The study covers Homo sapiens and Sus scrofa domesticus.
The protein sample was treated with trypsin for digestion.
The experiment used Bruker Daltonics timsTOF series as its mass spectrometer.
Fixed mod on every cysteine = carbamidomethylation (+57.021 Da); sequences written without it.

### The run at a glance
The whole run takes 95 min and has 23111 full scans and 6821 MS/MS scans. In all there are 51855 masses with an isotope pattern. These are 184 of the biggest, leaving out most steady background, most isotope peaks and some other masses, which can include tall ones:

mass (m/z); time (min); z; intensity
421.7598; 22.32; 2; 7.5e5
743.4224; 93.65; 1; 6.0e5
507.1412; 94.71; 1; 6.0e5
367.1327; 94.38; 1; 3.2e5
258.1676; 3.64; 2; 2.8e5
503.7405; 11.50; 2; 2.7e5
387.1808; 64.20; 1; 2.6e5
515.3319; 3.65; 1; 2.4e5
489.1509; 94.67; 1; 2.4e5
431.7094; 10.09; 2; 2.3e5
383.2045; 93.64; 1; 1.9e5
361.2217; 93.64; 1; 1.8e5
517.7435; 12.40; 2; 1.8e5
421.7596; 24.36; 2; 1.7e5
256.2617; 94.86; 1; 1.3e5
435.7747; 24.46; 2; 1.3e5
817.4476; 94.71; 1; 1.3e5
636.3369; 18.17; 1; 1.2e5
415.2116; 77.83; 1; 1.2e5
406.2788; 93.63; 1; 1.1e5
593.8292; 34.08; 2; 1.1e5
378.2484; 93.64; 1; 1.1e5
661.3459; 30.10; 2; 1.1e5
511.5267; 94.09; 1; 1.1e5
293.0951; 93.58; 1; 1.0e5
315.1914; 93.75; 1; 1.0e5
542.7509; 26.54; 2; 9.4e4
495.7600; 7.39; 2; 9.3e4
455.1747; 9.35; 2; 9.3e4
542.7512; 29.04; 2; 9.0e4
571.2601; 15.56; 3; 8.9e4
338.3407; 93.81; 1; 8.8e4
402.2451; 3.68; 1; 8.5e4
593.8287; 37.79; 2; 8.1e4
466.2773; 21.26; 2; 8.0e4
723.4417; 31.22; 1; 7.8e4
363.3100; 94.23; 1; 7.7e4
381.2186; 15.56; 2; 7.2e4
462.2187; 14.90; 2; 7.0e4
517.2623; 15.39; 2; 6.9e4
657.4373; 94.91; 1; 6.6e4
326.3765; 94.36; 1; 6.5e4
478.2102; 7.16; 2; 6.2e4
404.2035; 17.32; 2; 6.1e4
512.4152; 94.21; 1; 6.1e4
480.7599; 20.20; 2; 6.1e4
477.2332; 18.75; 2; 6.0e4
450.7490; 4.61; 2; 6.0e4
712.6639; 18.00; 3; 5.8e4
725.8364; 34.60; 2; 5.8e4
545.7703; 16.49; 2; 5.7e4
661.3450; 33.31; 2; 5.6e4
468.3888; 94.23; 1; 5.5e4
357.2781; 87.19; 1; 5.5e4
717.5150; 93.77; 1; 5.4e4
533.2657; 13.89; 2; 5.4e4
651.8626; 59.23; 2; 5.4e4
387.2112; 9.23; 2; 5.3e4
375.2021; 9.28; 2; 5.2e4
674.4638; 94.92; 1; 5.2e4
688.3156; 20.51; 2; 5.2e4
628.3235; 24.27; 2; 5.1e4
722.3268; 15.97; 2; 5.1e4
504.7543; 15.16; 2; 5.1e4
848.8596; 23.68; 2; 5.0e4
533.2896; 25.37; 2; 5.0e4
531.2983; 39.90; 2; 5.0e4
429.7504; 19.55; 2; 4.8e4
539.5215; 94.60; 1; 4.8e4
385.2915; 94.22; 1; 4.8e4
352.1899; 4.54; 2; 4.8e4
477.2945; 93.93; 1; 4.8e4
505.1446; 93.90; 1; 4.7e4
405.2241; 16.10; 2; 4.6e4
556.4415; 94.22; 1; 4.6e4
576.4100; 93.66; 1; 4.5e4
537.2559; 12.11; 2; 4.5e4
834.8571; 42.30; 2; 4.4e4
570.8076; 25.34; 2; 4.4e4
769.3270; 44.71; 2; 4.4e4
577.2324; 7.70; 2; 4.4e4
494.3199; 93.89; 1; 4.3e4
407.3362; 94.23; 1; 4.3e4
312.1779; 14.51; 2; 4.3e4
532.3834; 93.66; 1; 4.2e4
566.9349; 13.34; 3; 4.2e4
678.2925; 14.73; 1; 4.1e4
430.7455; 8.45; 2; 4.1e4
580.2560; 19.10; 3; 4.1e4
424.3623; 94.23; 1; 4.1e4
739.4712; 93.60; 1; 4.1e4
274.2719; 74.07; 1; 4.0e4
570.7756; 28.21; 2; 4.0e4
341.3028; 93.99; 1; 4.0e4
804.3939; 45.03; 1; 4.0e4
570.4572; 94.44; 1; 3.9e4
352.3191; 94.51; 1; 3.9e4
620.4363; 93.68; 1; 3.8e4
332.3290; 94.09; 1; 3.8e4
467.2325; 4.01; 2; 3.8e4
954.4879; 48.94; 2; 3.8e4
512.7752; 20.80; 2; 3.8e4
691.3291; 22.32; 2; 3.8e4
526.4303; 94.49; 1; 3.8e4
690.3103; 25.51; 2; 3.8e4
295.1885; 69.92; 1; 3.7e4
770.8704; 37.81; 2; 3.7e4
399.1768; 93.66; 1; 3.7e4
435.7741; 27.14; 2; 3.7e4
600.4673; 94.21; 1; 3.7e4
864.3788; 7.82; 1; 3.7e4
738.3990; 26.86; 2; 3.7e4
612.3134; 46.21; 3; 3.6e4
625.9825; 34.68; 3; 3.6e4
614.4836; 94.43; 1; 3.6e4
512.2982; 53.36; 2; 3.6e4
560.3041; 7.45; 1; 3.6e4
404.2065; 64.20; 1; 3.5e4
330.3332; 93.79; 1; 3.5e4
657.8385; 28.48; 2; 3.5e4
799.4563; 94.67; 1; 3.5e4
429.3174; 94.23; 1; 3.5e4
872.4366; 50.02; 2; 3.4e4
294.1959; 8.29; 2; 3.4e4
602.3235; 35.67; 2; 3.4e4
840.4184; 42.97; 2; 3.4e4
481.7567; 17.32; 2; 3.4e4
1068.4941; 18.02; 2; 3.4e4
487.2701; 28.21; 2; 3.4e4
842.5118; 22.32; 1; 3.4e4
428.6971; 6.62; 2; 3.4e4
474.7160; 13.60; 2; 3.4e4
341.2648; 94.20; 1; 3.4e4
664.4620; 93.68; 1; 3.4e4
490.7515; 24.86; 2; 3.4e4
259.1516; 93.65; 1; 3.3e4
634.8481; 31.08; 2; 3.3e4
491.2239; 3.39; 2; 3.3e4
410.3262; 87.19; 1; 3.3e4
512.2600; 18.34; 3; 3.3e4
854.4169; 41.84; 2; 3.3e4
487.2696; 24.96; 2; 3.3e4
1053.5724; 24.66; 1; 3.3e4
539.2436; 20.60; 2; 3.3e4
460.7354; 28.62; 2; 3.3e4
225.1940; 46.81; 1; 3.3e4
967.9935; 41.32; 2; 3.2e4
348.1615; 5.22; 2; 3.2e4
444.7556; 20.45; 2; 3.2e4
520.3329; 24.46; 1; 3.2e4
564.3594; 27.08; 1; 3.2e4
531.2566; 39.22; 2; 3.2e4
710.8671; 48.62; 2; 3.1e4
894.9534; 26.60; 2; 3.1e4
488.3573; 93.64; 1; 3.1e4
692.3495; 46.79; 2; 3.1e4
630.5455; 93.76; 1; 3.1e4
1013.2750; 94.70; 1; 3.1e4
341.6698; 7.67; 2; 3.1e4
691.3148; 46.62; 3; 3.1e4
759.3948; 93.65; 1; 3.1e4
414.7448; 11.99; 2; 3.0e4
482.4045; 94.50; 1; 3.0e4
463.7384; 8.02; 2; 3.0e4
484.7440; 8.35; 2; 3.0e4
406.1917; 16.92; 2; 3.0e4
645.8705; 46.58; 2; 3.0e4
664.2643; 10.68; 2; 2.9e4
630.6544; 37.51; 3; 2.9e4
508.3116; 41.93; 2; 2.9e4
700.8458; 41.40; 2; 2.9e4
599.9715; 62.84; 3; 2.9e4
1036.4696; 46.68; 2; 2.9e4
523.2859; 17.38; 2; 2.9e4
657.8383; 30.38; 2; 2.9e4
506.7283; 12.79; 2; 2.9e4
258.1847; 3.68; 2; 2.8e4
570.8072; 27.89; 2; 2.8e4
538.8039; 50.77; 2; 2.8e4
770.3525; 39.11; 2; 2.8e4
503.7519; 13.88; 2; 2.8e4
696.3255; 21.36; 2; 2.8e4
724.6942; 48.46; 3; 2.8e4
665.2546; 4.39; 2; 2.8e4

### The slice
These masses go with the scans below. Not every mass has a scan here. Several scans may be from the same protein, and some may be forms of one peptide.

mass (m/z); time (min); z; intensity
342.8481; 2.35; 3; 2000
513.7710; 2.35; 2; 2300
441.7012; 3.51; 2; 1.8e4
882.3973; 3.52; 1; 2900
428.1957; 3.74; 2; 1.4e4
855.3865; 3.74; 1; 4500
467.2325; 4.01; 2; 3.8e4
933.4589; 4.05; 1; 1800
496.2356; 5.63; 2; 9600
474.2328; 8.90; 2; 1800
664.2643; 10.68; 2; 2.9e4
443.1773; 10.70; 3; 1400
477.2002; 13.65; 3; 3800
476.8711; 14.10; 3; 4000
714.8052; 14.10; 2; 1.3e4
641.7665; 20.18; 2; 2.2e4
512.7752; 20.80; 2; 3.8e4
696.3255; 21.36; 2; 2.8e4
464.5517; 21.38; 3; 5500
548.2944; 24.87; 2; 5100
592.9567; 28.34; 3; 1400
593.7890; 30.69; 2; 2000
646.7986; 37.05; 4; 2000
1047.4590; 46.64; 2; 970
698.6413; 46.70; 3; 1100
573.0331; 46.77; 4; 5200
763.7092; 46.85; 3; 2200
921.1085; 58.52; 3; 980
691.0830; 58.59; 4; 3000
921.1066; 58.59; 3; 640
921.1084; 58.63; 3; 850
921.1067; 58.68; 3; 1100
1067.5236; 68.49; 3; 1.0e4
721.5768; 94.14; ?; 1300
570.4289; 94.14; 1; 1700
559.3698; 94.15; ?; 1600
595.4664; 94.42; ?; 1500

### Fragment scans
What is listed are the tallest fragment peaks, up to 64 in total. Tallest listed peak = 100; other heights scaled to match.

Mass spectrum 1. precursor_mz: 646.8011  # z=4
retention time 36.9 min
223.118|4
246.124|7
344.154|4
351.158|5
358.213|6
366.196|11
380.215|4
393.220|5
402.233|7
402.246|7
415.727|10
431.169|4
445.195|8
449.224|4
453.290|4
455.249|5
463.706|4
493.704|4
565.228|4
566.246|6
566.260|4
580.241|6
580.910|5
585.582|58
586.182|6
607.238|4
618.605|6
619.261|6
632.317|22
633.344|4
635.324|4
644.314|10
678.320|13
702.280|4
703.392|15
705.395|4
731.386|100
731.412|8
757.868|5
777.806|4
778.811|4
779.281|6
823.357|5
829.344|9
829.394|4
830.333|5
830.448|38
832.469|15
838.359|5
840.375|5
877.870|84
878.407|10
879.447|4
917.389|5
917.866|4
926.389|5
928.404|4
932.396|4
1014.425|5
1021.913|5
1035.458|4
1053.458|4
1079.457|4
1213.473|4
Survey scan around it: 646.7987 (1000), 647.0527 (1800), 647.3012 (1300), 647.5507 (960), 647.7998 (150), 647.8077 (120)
Possible sequences:
#1 SYRPGAVVPSDKNCQSCLCTER	fairly high, 90%
Protein: Mucin-5AC (MUC5AC, P98088)
Fragment ions:
b7++: 366.196
b8++: 415.727
b9-H2O++: 455.249
y14+++: 585.582
y9++: 607.238
y15+++: 618.605
b6: 632.317
y5: 678.320
a7: 703.392
b7: 731.386
b14-NH3++: 757.868
y13++: 829.344
b8: 830.448
y6: 838.359
y14++: 877.870
y8: 1053.458
y9: 1213.473

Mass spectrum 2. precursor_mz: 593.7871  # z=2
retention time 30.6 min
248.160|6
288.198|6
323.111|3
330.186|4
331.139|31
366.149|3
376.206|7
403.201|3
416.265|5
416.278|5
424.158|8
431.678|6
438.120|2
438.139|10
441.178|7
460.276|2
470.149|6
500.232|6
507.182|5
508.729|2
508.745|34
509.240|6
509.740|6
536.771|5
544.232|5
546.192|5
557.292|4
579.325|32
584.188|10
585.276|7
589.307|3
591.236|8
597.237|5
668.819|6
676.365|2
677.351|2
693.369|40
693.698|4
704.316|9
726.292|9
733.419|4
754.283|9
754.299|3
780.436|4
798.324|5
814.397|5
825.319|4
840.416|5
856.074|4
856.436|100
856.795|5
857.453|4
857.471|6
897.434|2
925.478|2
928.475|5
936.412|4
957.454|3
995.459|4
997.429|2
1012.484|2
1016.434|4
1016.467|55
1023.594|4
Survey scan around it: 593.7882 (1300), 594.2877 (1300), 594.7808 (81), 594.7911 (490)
Possible sequences:
#1 GLCYNYQIR	high, 99%
Protein: Mucin-5AC (MUC5AC, P98088)
Fragment ions:
y2: 288.198
b3: 331.139
y3: 416.265
int. YNY: 441.178
y7++: 508.729
y4: 579.325
precursor-NH3++: 585.276
y5: 693.369
b6-NH3: 754.283
y6: 856.436
y7: 1016.467

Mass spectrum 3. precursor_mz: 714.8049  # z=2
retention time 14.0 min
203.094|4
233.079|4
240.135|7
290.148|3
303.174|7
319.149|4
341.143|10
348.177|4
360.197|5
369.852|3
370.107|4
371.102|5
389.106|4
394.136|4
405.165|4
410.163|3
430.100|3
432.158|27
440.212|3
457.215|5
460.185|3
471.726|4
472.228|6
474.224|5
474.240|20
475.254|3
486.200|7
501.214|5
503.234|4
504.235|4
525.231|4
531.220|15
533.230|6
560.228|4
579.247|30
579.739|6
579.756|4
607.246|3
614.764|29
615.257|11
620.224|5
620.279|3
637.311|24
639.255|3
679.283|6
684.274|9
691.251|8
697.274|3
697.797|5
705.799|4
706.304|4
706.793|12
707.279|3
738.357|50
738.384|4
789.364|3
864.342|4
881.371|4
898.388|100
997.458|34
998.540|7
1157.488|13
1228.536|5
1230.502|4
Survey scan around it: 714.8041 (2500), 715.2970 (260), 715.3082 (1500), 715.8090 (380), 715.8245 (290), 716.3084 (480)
Possible sequences:
#1 AEACVCTYNGQR	high, 99%
Protein: Mucin-5AC (MUC5AC, P98088)
Fragment ions:
y2: 303.174
y3: 360.197
b4: 432.158
y4-NH3: 457.215
int. EACV: 460.185
y4: 474.240
a5: 503.234
b5: 531.220
y9++: 579.247
y10++: 614.764
y5-NH3: 620.279
y5: 637.311
y11++: 679.283
b6: 691.251
precursor-H2O++: 705.799
precursor-H2O++ M+1: 706.304
y6: 738.357
y7-NH3: 881.371
y7: 898.388
y8: 997.458
y9: 1157.488
y10: 1228.536

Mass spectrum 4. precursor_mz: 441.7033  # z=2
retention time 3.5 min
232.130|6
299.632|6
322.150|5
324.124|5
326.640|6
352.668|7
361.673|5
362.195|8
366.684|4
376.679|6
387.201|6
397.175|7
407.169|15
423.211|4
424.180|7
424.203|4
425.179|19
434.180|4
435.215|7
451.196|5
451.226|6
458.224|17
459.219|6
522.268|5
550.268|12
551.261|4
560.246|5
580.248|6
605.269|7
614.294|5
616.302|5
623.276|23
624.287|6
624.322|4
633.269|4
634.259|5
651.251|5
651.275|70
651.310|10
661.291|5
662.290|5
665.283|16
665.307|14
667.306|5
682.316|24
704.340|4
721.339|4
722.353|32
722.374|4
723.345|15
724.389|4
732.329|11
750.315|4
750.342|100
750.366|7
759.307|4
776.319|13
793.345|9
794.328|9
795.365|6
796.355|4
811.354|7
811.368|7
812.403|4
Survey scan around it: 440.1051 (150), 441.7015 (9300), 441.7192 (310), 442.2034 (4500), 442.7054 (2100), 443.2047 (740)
Possible sequences:
#1 AESHPEVN	high, 98%
Protein: Mucin-5AC (MUC5AC, P98088)
Fragment ions:
y2: 232.130
int. SHP: 322.150
y7-H2O++: 397.175
b4-H2O: 407.169
b4: 425.179
int. ESHP: 451.196
y4: 458.224
a6: 623.276
b6-H2O: 633.269
b6: 651.275
y6-NH3: 665.283
y6: 682.316
b7-H2O: 732.329
b7: 750.342
y7-H2O: 793.345
y7-NH3: 794.328
y7: 811.354

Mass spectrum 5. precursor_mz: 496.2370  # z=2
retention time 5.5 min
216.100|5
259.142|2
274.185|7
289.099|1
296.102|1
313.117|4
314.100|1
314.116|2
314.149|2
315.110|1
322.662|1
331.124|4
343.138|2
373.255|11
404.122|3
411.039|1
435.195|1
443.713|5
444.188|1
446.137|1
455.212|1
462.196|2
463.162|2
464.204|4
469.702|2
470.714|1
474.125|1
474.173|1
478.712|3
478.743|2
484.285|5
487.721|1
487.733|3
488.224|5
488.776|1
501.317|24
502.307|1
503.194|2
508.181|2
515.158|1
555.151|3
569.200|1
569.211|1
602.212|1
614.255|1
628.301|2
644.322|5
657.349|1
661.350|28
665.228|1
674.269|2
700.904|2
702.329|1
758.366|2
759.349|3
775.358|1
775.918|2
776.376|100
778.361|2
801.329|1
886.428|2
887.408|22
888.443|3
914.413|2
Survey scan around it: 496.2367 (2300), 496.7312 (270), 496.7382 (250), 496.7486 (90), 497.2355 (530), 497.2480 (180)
Possible sequences:
#1 SQDCQVVR	high, 99%
Protein: Mucin-5AC (MUC5AC, P98088)
Fragment ions:
b2: 216.100
y2: 274.185
int. CQ: 289.099
b3-H2O: 313.117
b3-NH3: 314.100
y5-NH3++: 322.662
b3: 331.124
y3: 373.255
y7-H2O++: 443.713
b4-NH3: 474.125
y4-NH3: 484.285
precursor-NH3++: 487.721
y4: 501.317
int. DCQV: 503.194
y5-NH3: 644.322
y5: 661.350
y6-H2O: 758.366
y6-NH3: 759.349
y6: 776.376
y7-H2O: 886.428
y7-NH3: 887.408

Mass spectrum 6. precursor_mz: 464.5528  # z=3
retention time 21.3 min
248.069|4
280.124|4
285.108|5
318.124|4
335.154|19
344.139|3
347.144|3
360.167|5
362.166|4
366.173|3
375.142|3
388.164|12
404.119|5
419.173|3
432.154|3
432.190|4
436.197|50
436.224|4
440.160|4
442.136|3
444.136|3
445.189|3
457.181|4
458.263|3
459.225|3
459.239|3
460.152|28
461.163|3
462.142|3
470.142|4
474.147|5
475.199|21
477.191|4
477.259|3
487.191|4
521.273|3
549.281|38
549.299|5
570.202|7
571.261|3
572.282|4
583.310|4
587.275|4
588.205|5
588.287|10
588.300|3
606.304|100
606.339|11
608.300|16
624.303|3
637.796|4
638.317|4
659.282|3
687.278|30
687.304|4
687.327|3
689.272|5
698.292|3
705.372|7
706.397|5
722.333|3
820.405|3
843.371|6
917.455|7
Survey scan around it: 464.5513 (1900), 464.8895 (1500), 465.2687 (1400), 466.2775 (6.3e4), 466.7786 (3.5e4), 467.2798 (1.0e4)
Possible sequences:
#1 VQCSPDVGLTCR	high, 99%
Protein: Mucin-5AC (MUC5AC, P98088)
Fragment ions:
int. CS: 248.069
y2-NH3: 318.124
y2: 335.154
a3: 360.167
b3: 388.164
y3-NH3: 419.173
int. GLTC: 432.190
y3: 436.197
b4-H2O: 457.181
y8++: 459.225
int. CSPD: 460.152
b4: 475.199
y4: 549.281
int. PDVGLT: 583.310
y5-H2O: 588.287
y5: 606.304
y11-H2O++: 637.796
a6: 659.282
b6: 687.278
y6: 705.372
y7: 820.405
b8: 843.371
y8: 917.455

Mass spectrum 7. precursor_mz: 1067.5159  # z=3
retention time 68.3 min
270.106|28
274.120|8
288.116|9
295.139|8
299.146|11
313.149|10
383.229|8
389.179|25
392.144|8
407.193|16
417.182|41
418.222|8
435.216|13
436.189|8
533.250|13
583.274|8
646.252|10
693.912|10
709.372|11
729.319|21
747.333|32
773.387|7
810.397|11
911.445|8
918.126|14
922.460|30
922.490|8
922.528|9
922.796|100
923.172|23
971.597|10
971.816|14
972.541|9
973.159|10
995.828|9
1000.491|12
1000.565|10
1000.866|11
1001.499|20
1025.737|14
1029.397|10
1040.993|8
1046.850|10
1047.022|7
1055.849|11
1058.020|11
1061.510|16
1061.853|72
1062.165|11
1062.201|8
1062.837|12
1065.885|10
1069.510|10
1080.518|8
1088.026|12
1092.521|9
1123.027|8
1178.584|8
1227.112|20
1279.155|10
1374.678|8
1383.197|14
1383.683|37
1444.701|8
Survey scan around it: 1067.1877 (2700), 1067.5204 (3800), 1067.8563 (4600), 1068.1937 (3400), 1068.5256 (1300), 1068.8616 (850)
Possible sequences:
#1 AESFPNTPLADLGQDVICSHTEGLICLNK isolated at M+1	very low, 35%
Protein: Mucin-5AC (MUC5AC, P98088), if the peptide is right
Fragment ions:
b3-H2O: 270.106
b3: 288.116
int. PNT-H2O: 295.139
int. PNT: 313.149
int. TPLA: 383.229
b4-H2O: 417.182
b7-H2O: 729.319
b7: 747.333
y27+++: 1000.491
precursor-NH3+++: 1061.510
precursor-NH3+++ M+1: 1061.853
y21++: 1178.584
y22++: 1227.112
y25-NH3++: 1374.678
y25++: 1383.197

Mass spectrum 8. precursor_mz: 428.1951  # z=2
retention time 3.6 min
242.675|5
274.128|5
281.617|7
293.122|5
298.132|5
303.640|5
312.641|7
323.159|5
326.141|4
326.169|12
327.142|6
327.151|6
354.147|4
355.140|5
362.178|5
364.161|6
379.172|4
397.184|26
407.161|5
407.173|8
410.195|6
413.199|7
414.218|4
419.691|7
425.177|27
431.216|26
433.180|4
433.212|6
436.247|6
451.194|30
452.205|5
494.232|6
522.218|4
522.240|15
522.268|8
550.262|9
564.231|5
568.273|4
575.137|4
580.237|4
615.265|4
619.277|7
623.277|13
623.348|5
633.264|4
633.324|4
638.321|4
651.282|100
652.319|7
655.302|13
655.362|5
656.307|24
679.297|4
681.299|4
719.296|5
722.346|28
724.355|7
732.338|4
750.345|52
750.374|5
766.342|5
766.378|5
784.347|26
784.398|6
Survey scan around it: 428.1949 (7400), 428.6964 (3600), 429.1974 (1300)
Possible sequences:
#1 AESHPEVS	high, 99%
Protein: Mucin-5AC (MUC5AC, P98088)
Fragment ions:
b6++: 326.141
int. HPE: 364.161
a4: 397.184
b4-H2O: 407.173
y4-H2O: 413.199
precursor-NH3++: 419.691
b4: 425.177
y4: 431.216
int. ESHP: 451.194
b5: 522.240
y5-H2O: 550.262
y5: 568.273
a6: 623.277
b6-H2O: 633.264
b6: 651.282
y6: 655.302
a7: 722.346
b7-H2O: 732.338
b7: 750.345
y7-H2O: 766.342
y7: 784.347

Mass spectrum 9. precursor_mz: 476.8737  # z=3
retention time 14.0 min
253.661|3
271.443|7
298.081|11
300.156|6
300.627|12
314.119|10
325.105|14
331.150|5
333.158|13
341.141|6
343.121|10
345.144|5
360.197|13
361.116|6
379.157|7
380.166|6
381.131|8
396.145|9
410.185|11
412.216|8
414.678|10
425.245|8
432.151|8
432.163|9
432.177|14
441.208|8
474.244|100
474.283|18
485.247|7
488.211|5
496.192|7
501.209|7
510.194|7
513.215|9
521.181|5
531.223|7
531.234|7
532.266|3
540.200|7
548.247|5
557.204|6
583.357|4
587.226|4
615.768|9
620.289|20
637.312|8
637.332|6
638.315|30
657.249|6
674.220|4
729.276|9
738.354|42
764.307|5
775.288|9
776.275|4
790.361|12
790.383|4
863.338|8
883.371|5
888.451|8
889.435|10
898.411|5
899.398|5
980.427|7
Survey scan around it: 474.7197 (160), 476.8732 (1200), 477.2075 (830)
The same neutral mass as scan 3, in a different charge state and at about the same time. Recurring here: scan 3's b4, b5, y3, y4, y5 and y6.
Possible sequences:
#1 AEACVCTYNGQR	high, 99%
Protein: Mucin-5AC (MUC5AC, P98088)
Fragment ions:
y3: 360.197
int. EAC: 361.116
b4: 432.151
y4: 474.244
b5-H2O: 513.215
b5: 531.223
y5-NH3: 620.289
y5: 637.312
y6: 738.354
y8-NH3: 980.427

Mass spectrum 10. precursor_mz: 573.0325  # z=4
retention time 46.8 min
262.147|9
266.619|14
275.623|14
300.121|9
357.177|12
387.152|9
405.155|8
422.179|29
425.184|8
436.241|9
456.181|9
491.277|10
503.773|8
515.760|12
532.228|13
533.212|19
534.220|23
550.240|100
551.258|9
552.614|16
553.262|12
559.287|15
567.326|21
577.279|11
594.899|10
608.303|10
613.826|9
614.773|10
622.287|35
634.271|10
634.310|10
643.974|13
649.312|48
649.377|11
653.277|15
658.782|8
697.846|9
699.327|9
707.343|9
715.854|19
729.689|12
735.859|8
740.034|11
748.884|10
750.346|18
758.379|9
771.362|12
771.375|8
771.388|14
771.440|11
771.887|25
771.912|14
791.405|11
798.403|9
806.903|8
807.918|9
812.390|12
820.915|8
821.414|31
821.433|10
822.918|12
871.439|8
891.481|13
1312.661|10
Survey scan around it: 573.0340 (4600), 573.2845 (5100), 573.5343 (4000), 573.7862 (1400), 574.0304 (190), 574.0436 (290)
Possible sequences:
#1 AESHPEVNIEHLGQVVQCSR	high, 99%
Protein: Mucin-5AC (MUC5AC, P98088)
Fragment ions:
y2: 262.147
y4-H2O++: 266.619
y4++: 275.623
int. NIE: 357.177
y3-NH3: 405.155
y3: 422.179
b4: 425.184
y4-H2O: 532.228
y4-NH3: 533.212
y4: 550.240
b11++: 622.287
y5: 649.312
b13++: 707.343
y19+++: 740.034
b7: 750.346
b14++: 771.375
b15-NH3++: 812.390
b15++: 820.915
y11: 1312.661

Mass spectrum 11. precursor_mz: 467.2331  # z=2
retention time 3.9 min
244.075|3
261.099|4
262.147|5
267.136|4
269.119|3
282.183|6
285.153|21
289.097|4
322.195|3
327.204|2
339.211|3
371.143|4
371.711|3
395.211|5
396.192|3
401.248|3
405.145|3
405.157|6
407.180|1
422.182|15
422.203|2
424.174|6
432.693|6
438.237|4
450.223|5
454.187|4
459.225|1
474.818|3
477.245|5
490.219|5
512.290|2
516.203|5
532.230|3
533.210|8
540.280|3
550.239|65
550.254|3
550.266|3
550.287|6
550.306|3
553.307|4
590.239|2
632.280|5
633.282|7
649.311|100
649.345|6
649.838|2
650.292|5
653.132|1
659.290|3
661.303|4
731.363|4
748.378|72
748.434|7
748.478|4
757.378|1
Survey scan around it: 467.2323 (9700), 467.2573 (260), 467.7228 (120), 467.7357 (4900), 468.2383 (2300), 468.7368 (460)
Relative to scan 10, this peptide measures about 1355.65 Da lighter. Recurring here: that scan's y2, y3, y4 and y5.
Possible sequences:
#1 GQVVQCSR	high, 99%
Protein: Mucin-5AC (MUC5AC, P98088)
Fragment ions:
y2: 262.147
b3: 285.153
int. QC: 289.097
int. QVV: 327.204
y3-NH3: 405.157
y3: 422.182
b5: 512.290
y4-H2O: 532.230
y4-NH3: 533.210
y4: 550.239
y5-NH3: 632.280
y5: 649.311
y6-NH3: 731.363
y6: 748.378

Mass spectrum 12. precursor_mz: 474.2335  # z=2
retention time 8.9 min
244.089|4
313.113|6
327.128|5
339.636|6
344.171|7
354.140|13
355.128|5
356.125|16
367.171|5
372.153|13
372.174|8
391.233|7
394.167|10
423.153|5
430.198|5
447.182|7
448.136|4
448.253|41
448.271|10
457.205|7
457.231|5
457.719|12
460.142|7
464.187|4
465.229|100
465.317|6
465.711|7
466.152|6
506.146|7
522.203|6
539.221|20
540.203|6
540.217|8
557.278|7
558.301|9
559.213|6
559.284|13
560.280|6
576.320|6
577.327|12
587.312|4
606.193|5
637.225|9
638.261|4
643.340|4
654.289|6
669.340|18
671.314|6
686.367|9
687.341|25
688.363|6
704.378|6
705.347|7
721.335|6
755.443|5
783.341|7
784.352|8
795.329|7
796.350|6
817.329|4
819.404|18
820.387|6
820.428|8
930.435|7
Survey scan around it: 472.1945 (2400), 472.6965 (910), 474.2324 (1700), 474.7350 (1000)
Possible sequences:
#1 QDQQGPFK	high, 99%
Protein: Mucin-5AC (MUC5AC, P98088)
Fragment ions:
b2: 244.089
y6-NH3++: 344.171
b3-H2O: 354.140
b3-NH3: 355.128
b3: 372.153
y3: 391.233
y4: 448.253
precursor-H2O++: 465.229
precursor-NH3++: 465.711
b5-H2O: 539.221
b5-NH3: 540.203
y5-NH3: 559.284
y5: 576.320
b6: 654.289
y6-NH3: 687.341
y6: 704.378
b7-H2O: 783.341
y7: 819.404

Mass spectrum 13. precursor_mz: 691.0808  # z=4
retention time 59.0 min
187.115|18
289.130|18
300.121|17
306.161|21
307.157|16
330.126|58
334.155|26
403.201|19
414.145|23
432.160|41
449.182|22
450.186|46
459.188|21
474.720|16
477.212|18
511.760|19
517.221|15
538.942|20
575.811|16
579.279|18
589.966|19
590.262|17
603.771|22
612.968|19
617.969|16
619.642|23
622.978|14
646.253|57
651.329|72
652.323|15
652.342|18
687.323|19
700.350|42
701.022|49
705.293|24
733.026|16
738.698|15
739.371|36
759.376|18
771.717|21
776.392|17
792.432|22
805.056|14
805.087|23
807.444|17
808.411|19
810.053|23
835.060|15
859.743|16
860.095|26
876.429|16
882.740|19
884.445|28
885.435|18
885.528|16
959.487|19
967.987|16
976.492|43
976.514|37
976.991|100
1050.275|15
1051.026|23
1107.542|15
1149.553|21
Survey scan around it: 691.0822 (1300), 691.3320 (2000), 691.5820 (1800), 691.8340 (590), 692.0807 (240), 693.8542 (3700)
Possible sequences:
#1 WFDVDFPSPGPHGGDKETYNNIIR	fairly high, 90%
Protein: Mucin-5AC (MUC5AC, P98088)
Fragment ions:
a2: 306.161
b2: 334.155
b3: 449.182
y8++: 511.760
y9++: 575.811
y16+++: 589.966
y18+++: 651.329
y19+++: 700.350
y20+++: 738.698
y21+++: 771.717
y6: 792.432
y22+++: 810.053
y16++: 884.445
y18-NH3++: 967.987
y18++: 976.492
y20++: 1107.542

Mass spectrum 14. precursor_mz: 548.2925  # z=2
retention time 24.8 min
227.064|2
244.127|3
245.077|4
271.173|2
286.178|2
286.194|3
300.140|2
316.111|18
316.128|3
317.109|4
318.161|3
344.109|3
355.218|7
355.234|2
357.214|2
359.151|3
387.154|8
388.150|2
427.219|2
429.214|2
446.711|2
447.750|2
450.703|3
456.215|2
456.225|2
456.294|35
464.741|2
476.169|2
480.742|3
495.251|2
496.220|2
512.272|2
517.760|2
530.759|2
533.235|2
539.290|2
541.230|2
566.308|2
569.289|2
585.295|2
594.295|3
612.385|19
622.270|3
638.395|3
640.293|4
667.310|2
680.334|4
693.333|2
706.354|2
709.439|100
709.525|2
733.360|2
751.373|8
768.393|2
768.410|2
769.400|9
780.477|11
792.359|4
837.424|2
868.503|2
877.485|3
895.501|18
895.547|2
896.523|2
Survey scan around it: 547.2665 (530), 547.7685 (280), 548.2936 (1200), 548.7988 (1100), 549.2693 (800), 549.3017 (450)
Possible sequences:
#1 AEDAPGVPLRA	high, 99%
Protein: Mucin-5AC (MUC5AC, P98088)
Fragment ions:
int. ED: 245.077
b3: 316.111
y7++: 355.218
b4: 387.154
y4: 456.294
b10-NH3++: 495.251
precursor-H2O++: 539.290
b6: 541.230
y6: 612.385
b7: 640.293
y7: 709.439
y8: 780.477
y9-H2O: 877.485
y9: 895.501

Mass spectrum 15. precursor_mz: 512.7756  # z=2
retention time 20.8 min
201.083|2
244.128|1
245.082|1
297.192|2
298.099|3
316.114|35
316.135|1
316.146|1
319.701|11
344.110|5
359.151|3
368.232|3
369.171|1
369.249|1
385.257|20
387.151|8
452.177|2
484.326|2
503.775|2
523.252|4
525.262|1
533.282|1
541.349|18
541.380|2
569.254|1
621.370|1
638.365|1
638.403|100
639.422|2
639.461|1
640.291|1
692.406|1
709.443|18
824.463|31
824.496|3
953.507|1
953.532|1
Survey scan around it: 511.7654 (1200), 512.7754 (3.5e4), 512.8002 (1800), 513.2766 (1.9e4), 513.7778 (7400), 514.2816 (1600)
Against scan 14, this peptide measures about 71.03 Da lighter. The peaks in common include scan 14's b3, b4 and b7. Shifted by that mass, divided by the ion's charge: that scan's y4 to 385.257 (y3 here), y6 to 541.349 (y5 here), y7 to 638.403 (y6 here), y7++ to 319.701 (y6++ here), y8 to 709.443 (y7 here).
Possible sequences:
#1 AEDAPGVPLR	high, 99%
Protein: Mucin-5AC (MUC5AC, P98088)
Fragment ions:
b3-H2O: 298.099
b3: 316.114
y6++: 319.701
y3-NH3: 368.232
y3: 385.257
b4: 387.151
y4: 484.326
precursor-H2O++: 503.775
y5: 541.349
y6-NH3: 621.370
y6: 638.403
b7: 640.291
y7-NH3: 692.406
y7: 709.443
y8: 824.463
y9: 953.507

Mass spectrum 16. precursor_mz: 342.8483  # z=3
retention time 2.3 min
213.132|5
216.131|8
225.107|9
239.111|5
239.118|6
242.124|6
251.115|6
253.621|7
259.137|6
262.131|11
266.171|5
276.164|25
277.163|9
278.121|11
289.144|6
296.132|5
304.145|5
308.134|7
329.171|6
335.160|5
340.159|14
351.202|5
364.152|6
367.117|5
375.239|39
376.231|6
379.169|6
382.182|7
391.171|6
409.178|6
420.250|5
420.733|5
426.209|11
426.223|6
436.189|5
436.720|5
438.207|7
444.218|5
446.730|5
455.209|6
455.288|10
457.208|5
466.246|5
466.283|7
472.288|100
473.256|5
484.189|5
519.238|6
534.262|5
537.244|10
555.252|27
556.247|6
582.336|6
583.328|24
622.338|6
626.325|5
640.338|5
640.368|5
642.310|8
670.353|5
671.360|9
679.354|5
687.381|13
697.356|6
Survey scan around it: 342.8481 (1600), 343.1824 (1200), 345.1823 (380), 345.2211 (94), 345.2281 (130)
Possible sequences:
#1 TTHSQPVTR	fairly high, 90%
Protein: Mucin-5AC (MUC5AC, P98088)
Fragment ions:
y2-NH3: 259.137
y2: 276.164
b3: 340.159
y3: 375.239
b4-H2O: 409.178
y4: 472.288
b5-H2O: 537.244
b5: 555.252
y5-H2O: 582.336
y5-NH3: 583.328
y6-NH3: 670.353
y6: 687.381

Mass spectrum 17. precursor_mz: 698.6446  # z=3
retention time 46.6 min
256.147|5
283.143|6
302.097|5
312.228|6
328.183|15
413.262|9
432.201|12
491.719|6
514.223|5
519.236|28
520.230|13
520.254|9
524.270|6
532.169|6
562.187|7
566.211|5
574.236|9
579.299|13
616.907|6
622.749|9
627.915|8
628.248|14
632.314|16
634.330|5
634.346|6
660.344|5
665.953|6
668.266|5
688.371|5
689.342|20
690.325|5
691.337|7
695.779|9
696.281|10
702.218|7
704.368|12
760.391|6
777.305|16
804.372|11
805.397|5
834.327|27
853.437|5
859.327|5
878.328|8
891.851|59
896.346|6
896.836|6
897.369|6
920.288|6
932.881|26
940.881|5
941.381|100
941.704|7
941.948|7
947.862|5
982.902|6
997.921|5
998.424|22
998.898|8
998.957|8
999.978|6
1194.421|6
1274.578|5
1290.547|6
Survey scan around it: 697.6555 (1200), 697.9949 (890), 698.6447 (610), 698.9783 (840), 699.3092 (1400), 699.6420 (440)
Possible sequences:
#1 VLVDNYFCGAEDGLSCPR with a sodium ion in place of a proton (+21.982 Da); the site is not settled	fairly high, 90%
Protein: Mucin-5AC (MUC5AC, P98088)
Fragment ions:
b3: 312.228
y3: 432.201
y4: 519.236
b5-NH3: 524.270
y5: 632.314
y6: 689.342
y12++: 695.779
y12++ M+1: 696.281
b6: 704.368
y13++: 777.305
y7: 804.372
y14++: 834.327
y15++: 891.851
y16-NH3++: 932.881
y16++: 941.381
y17++: 997.921
b11: 1290.547

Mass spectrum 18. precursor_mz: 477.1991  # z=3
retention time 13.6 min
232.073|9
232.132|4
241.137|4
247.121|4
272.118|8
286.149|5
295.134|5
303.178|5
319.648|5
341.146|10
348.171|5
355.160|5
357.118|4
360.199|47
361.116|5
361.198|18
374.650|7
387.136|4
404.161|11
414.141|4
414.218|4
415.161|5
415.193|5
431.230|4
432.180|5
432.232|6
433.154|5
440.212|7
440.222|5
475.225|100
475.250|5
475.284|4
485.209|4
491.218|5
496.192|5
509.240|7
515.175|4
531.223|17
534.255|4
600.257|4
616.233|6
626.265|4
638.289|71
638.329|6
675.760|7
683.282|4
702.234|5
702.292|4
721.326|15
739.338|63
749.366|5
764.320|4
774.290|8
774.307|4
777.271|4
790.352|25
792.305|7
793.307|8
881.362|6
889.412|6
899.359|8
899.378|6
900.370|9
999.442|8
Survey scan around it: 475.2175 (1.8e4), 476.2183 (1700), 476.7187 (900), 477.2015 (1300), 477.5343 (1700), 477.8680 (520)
Relative to scan 9, this peptide measures about 0.98 Da heavier. Recurring here: scan 9's b5 and y3. Moved by the same mass: that scan's y4 to 475.225, y5 to 638.289, y6 to 739.338.
Possible sequences:
#1 AEACVCTYN[Deamidated]GQR	high, 99%
Protein: Mucin-5AC (MUC5AC, P98088)
Fragment ions:
int. AC: 232.073
y2-NH3: 286.149
y2: 303.178
y5++: 319.648
y3: 360.199
int. EAC: 361.116
b4-H2O: 414.141
y4: 475.225
b5: 531.223
y5: 638.289
y6-H2O: 721.326
y6: 739.338
b7-H2O: 774.290
b7: 792.305
y7-H2O: 881.362

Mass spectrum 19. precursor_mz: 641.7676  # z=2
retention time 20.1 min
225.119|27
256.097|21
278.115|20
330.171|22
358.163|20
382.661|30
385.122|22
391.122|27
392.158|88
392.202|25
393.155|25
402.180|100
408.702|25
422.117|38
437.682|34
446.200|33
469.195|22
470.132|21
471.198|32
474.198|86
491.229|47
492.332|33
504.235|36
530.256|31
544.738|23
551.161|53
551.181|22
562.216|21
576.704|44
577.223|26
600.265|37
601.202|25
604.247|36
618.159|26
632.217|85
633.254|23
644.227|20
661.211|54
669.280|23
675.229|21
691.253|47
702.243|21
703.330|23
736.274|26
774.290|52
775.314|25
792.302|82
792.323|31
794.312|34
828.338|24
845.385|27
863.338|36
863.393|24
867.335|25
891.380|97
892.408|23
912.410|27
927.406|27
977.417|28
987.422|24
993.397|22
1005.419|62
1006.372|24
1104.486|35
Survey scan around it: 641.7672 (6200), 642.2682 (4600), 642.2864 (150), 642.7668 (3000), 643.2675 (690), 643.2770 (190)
Possible sequences:
#1 IQCCETVNVC	high, 99%
Protein: Mucin-5AC (MUC5AC, P98088)
Fragment ions:
b2-NH3: 225.119
y2: 278.115
y3: 392.158
b3: 402.180
y4-NH3: 474.198
y4: 491.229
int. CCET: 551.161
b4: 562.216
precursor-NH3++: 633.254
b5: 691.253
b6-H2O: 774.290
b6: 792.302
y7-H2O: 863.338
b7: 891.380
a8: 977.417
b8-H2O: 987.422
b8: 1005.419
b9: 1104.486

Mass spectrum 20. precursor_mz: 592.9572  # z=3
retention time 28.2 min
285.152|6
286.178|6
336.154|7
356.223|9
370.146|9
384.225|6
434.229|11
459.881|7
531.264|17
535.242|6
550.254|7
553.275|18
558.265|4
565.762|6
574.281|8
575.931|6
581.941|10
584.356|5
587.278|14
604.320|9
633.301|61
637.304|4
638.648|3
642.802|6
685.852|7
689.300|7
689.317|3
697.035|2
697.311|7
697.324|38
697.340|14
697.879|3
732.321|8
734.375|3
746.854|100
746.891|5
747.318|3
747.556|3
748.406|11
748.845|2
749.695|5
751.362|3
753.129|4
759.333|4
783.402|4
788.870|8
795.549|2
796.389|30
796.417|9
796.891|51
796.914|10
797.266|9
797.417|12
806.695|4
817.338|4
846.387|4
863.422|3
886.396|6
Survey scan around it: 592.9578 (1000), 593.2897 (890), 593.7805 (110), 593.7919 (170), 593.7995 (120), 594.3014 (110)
Possible sequences:
#1 GQVVQCSREEGLVCR	high, 99%
Protein: Mucin-5AC (MUC5AC, P98088)
Fragment ions:
b3: 285.152
b4: 384.225
y13+++: 531.264
y9++: 553.275
b10++: 587.278
y5: 604.320
y10++: 633.301
y11++: 697.324
y12++: 746.854
b7: 759.333
y13++: 796.389
y13++ M+1: 796.891

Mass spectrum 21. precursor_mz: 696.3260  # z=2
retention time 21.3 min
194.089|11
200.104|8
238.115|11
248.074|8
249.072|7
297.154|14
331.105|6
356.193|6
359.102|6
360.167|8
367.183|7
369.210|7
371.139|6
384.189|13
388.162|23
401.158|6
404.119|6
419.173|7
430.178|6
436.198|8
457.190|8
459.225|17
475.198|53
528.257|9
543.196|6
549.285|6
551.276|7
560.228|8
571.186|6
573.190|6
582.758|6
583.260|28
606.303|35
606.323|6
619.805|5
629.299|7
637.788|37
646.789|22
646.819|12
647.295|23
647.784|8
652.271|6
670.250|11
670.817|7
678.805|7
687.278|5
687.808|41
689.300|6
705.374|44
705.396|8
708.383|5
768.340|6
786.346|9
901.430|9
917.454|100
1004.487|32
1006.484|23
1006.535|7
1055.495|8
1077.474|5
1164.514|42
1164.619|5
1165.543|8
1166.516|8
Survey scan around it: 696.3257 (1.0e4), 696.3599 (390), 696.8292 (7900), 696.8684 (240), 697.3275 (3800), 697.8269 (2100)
The same neutral mass as scan 6, in a different charge state and at about the same time. Shared peaks include that scan's b4, b6, y3, y4, y5, y6, y8 and y8++.
Possible sequences:
#1 VQCSPDVGLTCR	high, 99%
Protein: Mucin-5AC (MUC5AC, P98088)
Fragment ions:
a3: 360.167
b3-NH3: 371.139
b3: 388.162
y3-NH3: 419.173
y3: 436.198
b4-H2O: 457.190
y8++: 459.225
b4: 475.198
y4: 549.285
y10++: 582.758
y5: 606.303
y11-H2O++: 637.788
y11++: 646.789
y11++ M+1: 647.295
b6-NH3: 670.250
b6: 687.278
precursor-NH3++: 687.808
y6: 705.374
b7-H2O: 768.340
b7: 786.346
y8: 917.454
y9: 1004.487
y10: 1164.514

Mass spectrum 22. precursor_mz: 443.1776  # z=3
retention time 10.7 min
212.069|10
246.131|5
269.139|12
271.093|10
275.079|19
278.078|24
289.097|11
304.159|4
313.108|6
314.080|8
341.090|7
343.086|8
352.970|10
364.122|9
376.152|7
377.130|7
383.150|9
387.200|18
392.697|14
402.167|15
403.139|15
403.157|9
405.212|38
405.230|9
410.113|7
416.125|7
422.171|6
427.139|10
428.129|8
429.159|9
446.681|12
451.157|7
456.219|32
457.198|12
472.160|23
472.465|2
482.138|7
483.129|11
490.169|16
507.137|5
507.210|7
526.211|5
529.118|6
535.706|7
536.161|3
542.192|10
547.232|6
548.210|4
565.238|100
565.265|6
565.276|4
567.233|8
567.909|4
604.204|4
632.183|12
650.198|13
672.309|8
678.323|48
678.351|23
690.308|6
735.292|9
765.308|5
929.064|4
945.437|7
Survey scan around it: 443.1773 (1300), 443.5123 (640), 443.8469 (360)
Possible sequences:
#1 NCQSCLCTER	high, 99%
Protein: Mucin-5AC (MUC5AC, P98088)
Fragment ions:
b2: 275.079
int. CQ: 289.097
y2: 304.159
y3-H2O: 387.200
b3: 403.139
y3: 405.212
b4-H2O: 472.160
b4: 490.169
int. CQSC: 536.161
y4-H2O: 547.232
y4-NH3: 548.210
y4: 565.238
b5-H2O: 632.183
b5: 650.198
y5: 678.323

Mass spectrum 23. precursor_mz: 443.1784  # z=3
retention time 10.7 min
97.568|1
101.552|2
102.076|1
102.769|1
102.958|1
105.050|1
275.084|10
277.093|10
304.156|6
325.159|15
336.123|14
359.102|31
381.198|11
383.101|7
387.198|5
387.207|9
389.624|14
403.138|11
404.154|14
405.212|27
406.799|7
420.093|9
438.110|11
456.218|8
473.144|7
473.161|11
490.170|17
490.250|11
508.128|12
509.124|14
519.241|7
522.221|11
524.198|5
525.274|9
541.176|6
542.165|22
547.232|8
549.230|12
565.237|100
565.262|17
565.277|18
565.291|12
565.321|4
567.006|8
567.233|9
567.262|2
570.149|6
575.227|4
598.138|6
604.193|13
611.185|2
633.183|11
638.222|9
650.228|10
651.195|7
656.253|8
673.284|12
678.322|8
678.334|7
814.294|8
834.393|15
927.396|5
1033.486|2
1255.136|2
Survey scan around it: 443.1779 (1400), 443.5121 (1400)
The same precursor as scan 22 and at about the same time. Shared peaks include scan 22's b2, b3, b4, y2, y3, y4 and y5.
Possible sequences:
#1 NCQSCLCTER	high, 99%
Protein: Mucin-5AC (MUC5AC, P98088)
Fragment ions:
b2: 275.084
y2: 304.156
y3-H2O: 387.198
b3: 403.138
y3: 405.212
b4-NH3: 473.144
b4: 490.170
y4-H2O: 547.232
y4: 565.237
b5-NH3: 633.183
y5: 678.322

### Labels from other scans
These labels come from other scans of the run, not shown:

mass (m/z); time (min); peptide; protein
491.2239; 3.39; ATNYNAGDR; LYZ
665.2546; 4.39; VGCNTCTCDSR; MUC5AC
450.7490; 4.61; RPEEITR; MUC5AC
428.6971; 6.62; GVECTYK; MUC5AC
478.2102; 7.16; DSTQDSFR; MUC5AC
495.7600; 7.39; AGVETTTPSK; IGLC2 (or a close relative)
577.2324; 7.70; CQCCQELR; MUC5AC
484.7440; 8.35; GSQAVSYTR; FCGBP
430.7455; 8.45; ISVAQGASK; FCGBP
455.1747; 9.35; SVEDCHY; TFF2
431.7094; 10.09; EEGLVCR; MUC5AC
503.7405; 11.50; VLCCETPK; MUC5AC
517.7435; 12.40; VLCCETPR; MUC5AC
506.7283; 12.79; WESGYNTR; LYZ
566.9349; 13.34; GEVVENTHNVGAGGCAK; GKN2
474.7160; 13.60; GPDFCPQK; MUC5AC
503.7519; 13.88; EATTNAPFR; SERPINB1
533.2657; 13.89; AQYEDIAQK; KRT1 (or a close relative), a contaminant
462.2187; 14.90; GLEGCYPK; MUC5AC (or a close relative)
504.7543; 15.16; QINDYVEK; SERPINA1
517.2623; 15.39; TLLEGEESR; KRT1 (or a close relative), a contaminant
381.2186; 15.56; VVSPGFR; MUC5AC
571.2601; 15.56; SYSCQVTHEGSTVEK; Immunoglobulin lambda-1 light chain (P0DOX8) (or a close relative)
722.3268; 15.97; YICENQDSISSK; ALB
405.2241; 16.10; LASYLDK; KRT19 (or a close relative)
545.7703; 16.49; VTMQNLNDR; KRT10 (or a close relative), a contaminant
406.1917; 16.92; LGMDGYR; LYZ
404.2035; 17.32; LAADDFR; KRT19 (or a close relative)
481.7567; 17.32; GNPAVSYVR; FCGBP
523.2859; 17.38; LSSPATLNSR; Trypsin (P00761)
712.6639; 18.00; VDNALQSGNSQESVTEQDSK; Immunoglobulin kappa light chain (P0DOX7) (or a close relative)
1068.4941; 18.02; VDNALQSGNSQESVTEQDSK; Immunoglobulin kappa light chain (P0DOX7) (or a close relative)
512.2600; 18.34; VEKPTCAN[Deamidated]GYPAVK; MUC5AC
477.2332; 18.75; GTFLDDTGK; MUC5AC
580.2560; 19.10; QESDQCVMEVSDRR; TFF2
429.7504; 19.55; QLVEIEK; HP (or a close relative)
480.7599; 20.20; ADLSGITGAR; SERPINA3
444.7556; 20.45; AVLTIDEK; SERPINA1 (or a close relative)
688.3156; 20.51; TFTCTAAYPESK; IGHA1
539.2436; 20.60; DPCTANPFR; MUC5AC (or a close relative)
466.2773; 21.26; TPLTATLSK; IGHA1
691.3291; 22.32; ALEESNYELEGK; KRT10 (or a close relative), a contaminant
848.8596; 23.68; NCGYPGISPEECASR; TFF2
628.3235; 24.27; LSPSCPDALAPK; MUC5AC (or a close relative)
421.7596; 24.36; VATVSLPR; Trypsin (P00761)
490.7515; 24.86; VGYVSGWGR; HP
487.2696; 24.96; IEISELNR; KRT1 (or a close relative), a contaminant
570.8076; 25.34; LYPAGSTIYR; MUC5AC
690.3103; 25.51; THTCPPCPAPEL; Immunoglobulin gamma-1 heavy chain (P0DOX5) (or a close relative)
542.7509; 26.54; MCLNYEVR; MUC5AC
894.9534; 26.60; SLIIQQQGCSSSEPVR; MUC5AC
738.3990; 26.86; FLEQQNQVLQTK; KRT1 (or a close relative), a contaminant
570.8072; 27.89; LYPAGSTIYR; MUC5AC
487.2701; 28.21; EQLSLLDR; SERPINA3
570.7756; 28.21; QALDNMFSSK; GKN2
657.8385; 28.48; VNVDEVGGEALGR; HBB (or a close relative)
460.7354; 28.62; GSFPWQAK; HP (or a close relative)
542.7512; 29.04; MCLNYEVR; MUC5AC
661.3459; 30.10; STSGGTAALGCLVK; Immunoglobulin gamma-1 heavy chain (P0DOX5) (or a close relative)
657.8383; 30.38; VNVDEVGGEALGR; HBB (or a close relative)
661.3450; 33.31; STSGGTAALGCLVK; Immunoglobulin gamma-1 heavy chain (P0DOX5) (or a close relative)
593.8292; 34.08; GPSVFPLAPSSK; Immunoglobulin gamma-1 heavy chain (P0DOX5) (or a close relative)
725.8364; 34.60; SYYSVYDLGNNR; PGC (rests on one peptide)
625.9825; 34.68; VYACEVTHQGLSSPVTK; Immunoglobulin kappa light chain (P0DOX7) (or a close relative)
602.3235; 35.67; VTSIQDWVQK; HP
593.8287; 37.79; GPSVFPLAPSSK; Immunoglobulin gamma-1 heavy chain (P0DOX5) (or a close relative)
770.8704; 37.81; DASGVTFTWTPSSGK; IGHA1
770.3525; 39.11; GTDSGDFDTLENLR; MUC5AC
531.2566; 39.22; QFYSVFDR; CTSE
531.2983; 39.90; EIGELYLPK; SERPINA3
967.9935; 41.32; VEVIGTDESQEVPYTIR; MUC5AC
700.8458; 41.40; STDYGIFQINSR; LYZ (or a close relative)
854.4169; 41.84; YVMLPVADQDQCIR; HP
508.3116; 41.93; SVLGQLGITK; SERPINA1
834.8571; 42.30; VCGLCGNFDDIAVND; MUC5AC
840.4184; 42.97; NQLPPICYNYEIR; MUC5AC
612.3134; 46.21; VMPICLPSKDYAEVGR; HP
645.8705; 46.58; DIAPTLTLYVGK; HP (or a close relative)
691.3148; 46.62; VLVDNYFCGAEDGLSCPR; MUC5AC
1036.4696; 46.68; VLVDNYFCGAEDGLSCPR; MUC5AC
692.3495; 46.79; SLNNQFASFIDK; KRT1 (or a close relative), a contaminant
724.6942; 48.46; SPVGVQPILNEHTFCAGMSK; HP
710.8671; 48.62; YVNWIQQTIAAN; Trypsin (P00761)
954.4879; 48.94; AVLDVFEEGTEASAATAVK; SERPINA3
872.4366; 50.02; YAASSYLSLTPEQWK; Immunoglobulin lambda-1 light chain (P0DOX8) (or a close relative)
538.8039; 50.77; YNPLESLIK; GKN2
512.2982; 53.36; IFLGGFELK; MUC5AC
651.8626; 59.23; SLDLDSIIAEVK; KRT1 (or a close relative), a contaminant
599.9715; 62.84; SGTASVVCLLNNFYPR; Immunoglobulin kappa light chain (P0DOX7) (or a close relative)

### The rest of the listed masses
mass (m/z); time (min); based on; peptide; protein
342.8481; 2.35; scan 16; TTHSQPVTR; MUC5AC
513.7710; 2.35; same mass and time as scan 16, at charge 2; TTHSQPVTR; MUC5AC
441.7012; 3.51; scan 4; AESHPEVN; MUC5AC
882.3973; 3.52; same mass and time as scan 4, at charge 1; AESHPEVN; MUC5AC
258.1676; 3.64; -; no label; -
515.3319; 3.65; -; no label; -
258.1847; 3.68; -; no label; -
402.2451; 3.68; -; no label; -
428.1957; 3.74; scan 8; AESHPEVS; MUC5AC
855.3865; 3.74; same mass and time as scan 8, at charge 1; AESHPEVS; MUC5AC
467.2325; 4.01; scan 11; GQVVQCSR; MUC5AC
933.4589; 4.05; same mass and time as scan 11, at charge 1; GQVVQCSR; MUC5AC
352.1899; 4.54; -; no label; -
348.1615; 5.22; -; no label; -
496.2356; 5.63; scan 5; SQDCQVVR; MUC5AC
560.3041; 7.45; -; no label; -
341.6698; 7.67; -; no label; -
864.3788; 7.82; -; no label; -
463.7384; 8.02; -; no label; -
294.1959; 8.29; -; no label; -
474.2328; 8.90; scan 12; QDQQGPFK; MUC5AC
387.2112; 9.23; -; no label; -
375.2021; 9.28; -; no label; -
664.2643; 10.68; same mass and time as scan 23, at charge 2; NCQSCLCTER; MUC5AC
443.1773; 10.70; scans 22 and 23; NCQSCLCTER; MUC5AC
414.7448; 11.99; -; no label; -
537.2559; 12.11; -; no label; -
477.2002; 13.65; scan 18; AEACVCTYN[Deamidated]GQR; MUC5AC
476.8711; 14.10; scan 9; AEACVCTYNGQR; MUC5AC
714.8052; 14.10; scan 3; AEACVCTYNGQR; MUC5AC
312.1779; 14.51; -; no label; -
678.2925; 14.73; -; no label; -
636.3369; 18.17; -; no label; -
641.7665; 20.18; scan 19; IQCCETVNVC; MUC5AC
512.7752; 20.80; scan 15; AEDAPGVPLR; MUC5AC
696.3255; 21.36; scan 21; VQCSPDVGLTCR; MUC5AC
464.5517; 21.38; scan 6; VQCSPDVGLTCR; MUC5AC
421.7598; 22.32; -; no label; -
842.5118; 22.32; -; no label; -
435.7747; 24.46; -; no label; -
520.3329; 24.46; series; likely a PEG-type polymer or detergent, one of a series 44.026 Da apart in neutral mass; -
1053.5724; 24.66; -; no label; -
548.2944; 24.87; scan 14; AEDAPGVPLRA; MUC5AC
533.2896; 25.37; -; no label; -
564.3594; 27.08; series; likely a PEG-type polymer or detergent, one of a series 44.026 Da apart in neutral mass; -
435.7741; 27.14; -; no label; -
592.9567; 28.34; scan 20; GQVVQCSREEGLVCR; MUC5AC
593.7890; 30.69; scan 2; GLCYNYQIR; MUC5AC
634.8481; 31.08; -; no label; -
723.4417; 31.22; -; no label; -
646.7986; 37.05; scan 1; SYRPGAVVPSDKNCQSCLCTER; MUC5AC
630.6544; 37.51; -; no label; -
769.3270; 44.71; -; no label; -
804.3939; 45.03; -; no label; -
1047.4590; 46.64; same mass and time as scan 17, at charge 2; VLVDNYFCGAEDGLSCPR with a sodium ion in place of a proton (+21.982 Da) (unlocalised); MUC5AC
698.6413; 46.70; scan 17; VLVDNYFCGAEDGLSCPR plus a sodium ion in place of a proton (+21.982 Da), site not determined; MUC5AC
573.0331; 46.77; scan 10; AESHPEVNIEHLGQVVQCSR; MUC5AC
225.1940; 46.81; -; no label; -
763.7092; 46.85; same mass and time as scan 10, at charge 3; AESHPEVNIEHLGQVVQCSR; MUC5AC
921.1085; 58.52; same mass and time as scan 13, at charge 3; WFDVDFPSPGPHGGDKETYNNIIR; MUC5AC
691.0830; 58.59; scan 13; WFDVDFPSPGPHGGDKETYNNIIR; MUC5AC
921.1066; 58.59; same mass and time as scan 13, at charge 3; WFDVDFPSPGPHGGDKETYNNIIR; MUC5AC
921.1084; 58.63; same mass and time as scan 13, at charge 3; WFDVDFPSPGPHGGDKETYNNIIR; MUC5AC
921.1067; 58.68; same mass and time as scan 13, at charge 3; WFDVDFPSPGPHGGDKETYNNIIR; MUC5AC
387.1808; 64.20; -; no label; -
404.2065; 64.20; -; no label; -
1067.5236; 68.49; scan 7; AESFPNTPLADLGQDVICSHTEGLICLNK isolated at M+1 (only a guess); MUC5AC, if the peptide is right
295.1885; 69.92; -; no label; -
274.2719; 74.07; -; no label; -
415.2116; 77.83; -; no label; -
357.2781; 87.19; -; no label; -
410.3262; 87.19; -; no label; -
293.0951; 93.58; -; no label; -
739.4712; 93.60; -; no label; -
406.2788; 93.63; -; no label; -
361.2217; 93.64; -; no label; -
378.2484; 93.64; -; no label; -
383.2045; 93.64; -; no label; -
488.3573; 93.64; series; likely a PEG-type polymer or detergent, one of a series 44.026 Da apart in neutral mass; -
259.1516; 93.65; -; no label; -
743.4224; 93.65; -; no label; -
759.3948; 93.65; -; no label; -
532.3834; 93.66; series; likely a PEG-type polymer or detergent, one of a series 44.026 Da apart in neutral mass; -
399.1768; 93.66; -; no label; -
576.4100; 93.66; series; likely a PEG-type polymer or detergent, one of a series 44.026 Da apart in neutral mass; -
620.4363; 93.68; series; likely a PEG-type polymer or detergent, one of a series 44.026 Da apart in neutral mass; -
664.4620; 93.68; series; likely a PEG-type polymer or detergent, one of a series 44.026 Da apart in neutral mass; -
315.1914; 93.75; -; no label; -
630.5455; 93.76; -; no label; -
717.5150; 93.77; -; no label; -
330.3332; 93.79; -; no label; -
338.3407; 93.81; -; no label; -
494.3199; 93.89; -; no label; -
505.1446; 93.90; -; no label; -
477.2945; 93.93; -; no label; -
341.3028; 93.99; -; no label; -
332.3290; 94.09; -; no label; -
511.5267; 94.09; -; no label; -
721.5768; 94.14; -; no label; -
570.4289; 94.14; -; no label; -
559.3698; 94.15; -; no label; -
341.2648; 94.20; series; likely a PEG-type polymer or detergent, one of a series 44.026 Da apart in neutral mass; -
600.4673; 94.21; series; likely a PEG-type polymer or detergent, one of a series 44.026 Da apart in neutral mass; -
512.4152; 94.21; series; likely a PEG-type polymer or detergent, one of a series 44.026 Da apart in neutral mass; -
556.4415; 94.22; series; likely a PEG-type polymer or detergent, one of a series 44.026 Da apart in neutral mass; -
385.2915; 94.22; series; likely a PEG-type polymer or detergent, one of a series 44.026 Da apart in neutral mass; -
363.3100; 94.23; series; likely a PEG-type polymer or detergent, one of a series 44.026 Da apart in neutral mass; -
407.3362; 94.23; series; likely a PEG-type polymer or detergent, one of a series 44.026 Da apart in neutral mass; -
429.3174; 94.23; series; likely a PEG-type polymer or detergent, one of a series 44.026 Da apart in neutral mass; -
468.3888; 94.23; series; likely a PEG-type polymer or detergent, one of a series 44.026 Da apart in neutral mass; -
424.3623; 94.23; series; likely a PEG-type polymer or detergent, one of a series 44.026 Da apart in neutral mass; -
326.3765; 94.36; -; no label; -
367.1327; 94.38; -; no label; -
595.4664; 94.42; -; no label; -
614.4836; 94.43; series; likely a PEG-type polymer or detergent, one of a series 44.026 Da apart in neutral mass; -
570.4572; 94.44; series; likely a PEG-type polymer or detergent, one of a series 44.026 Da apart in neutral mass; -
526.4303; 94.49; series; likely a PEG-type polymer or detergent, one of a series 44.026 Da apart in neutral mass; -
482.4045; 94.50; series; likely a PEG-type polymer or detergent, one of a series 44.026 Da apart in neutral mass; -
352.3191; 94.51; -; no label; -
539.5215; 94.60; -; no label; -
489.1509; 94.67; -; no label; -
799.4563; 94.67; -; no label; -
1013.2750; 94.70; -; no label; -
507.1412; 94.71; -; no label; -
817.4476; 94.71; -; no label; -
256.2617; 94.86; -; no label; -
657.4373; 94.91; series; likely a PEG-type polymer or detergent, one of a series 44.026 Da apart in neutral mass; -
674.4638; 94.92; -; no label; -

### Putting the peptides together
- Scans 1, 2, 3, 4, 5, 6, 8, 9, 10, 11, 12, 13, 14, 15, 16, 17, 18, 19, 20, 21, 22 and 23: 18 peptides of Mucin-5AC (MUC5AC, P98088). These scans cover residues 1243-1264, 1272-1283, 1431-1441, 1446-1457, 1464-1472, 1668-1677, 1752-1775, 1806-1820, 1822-1829, 3212-3220, 3273-3280, 4678-4697, 4813-4820 and 4960-4977 of its 5654 residues. Scan 7 may belong here too.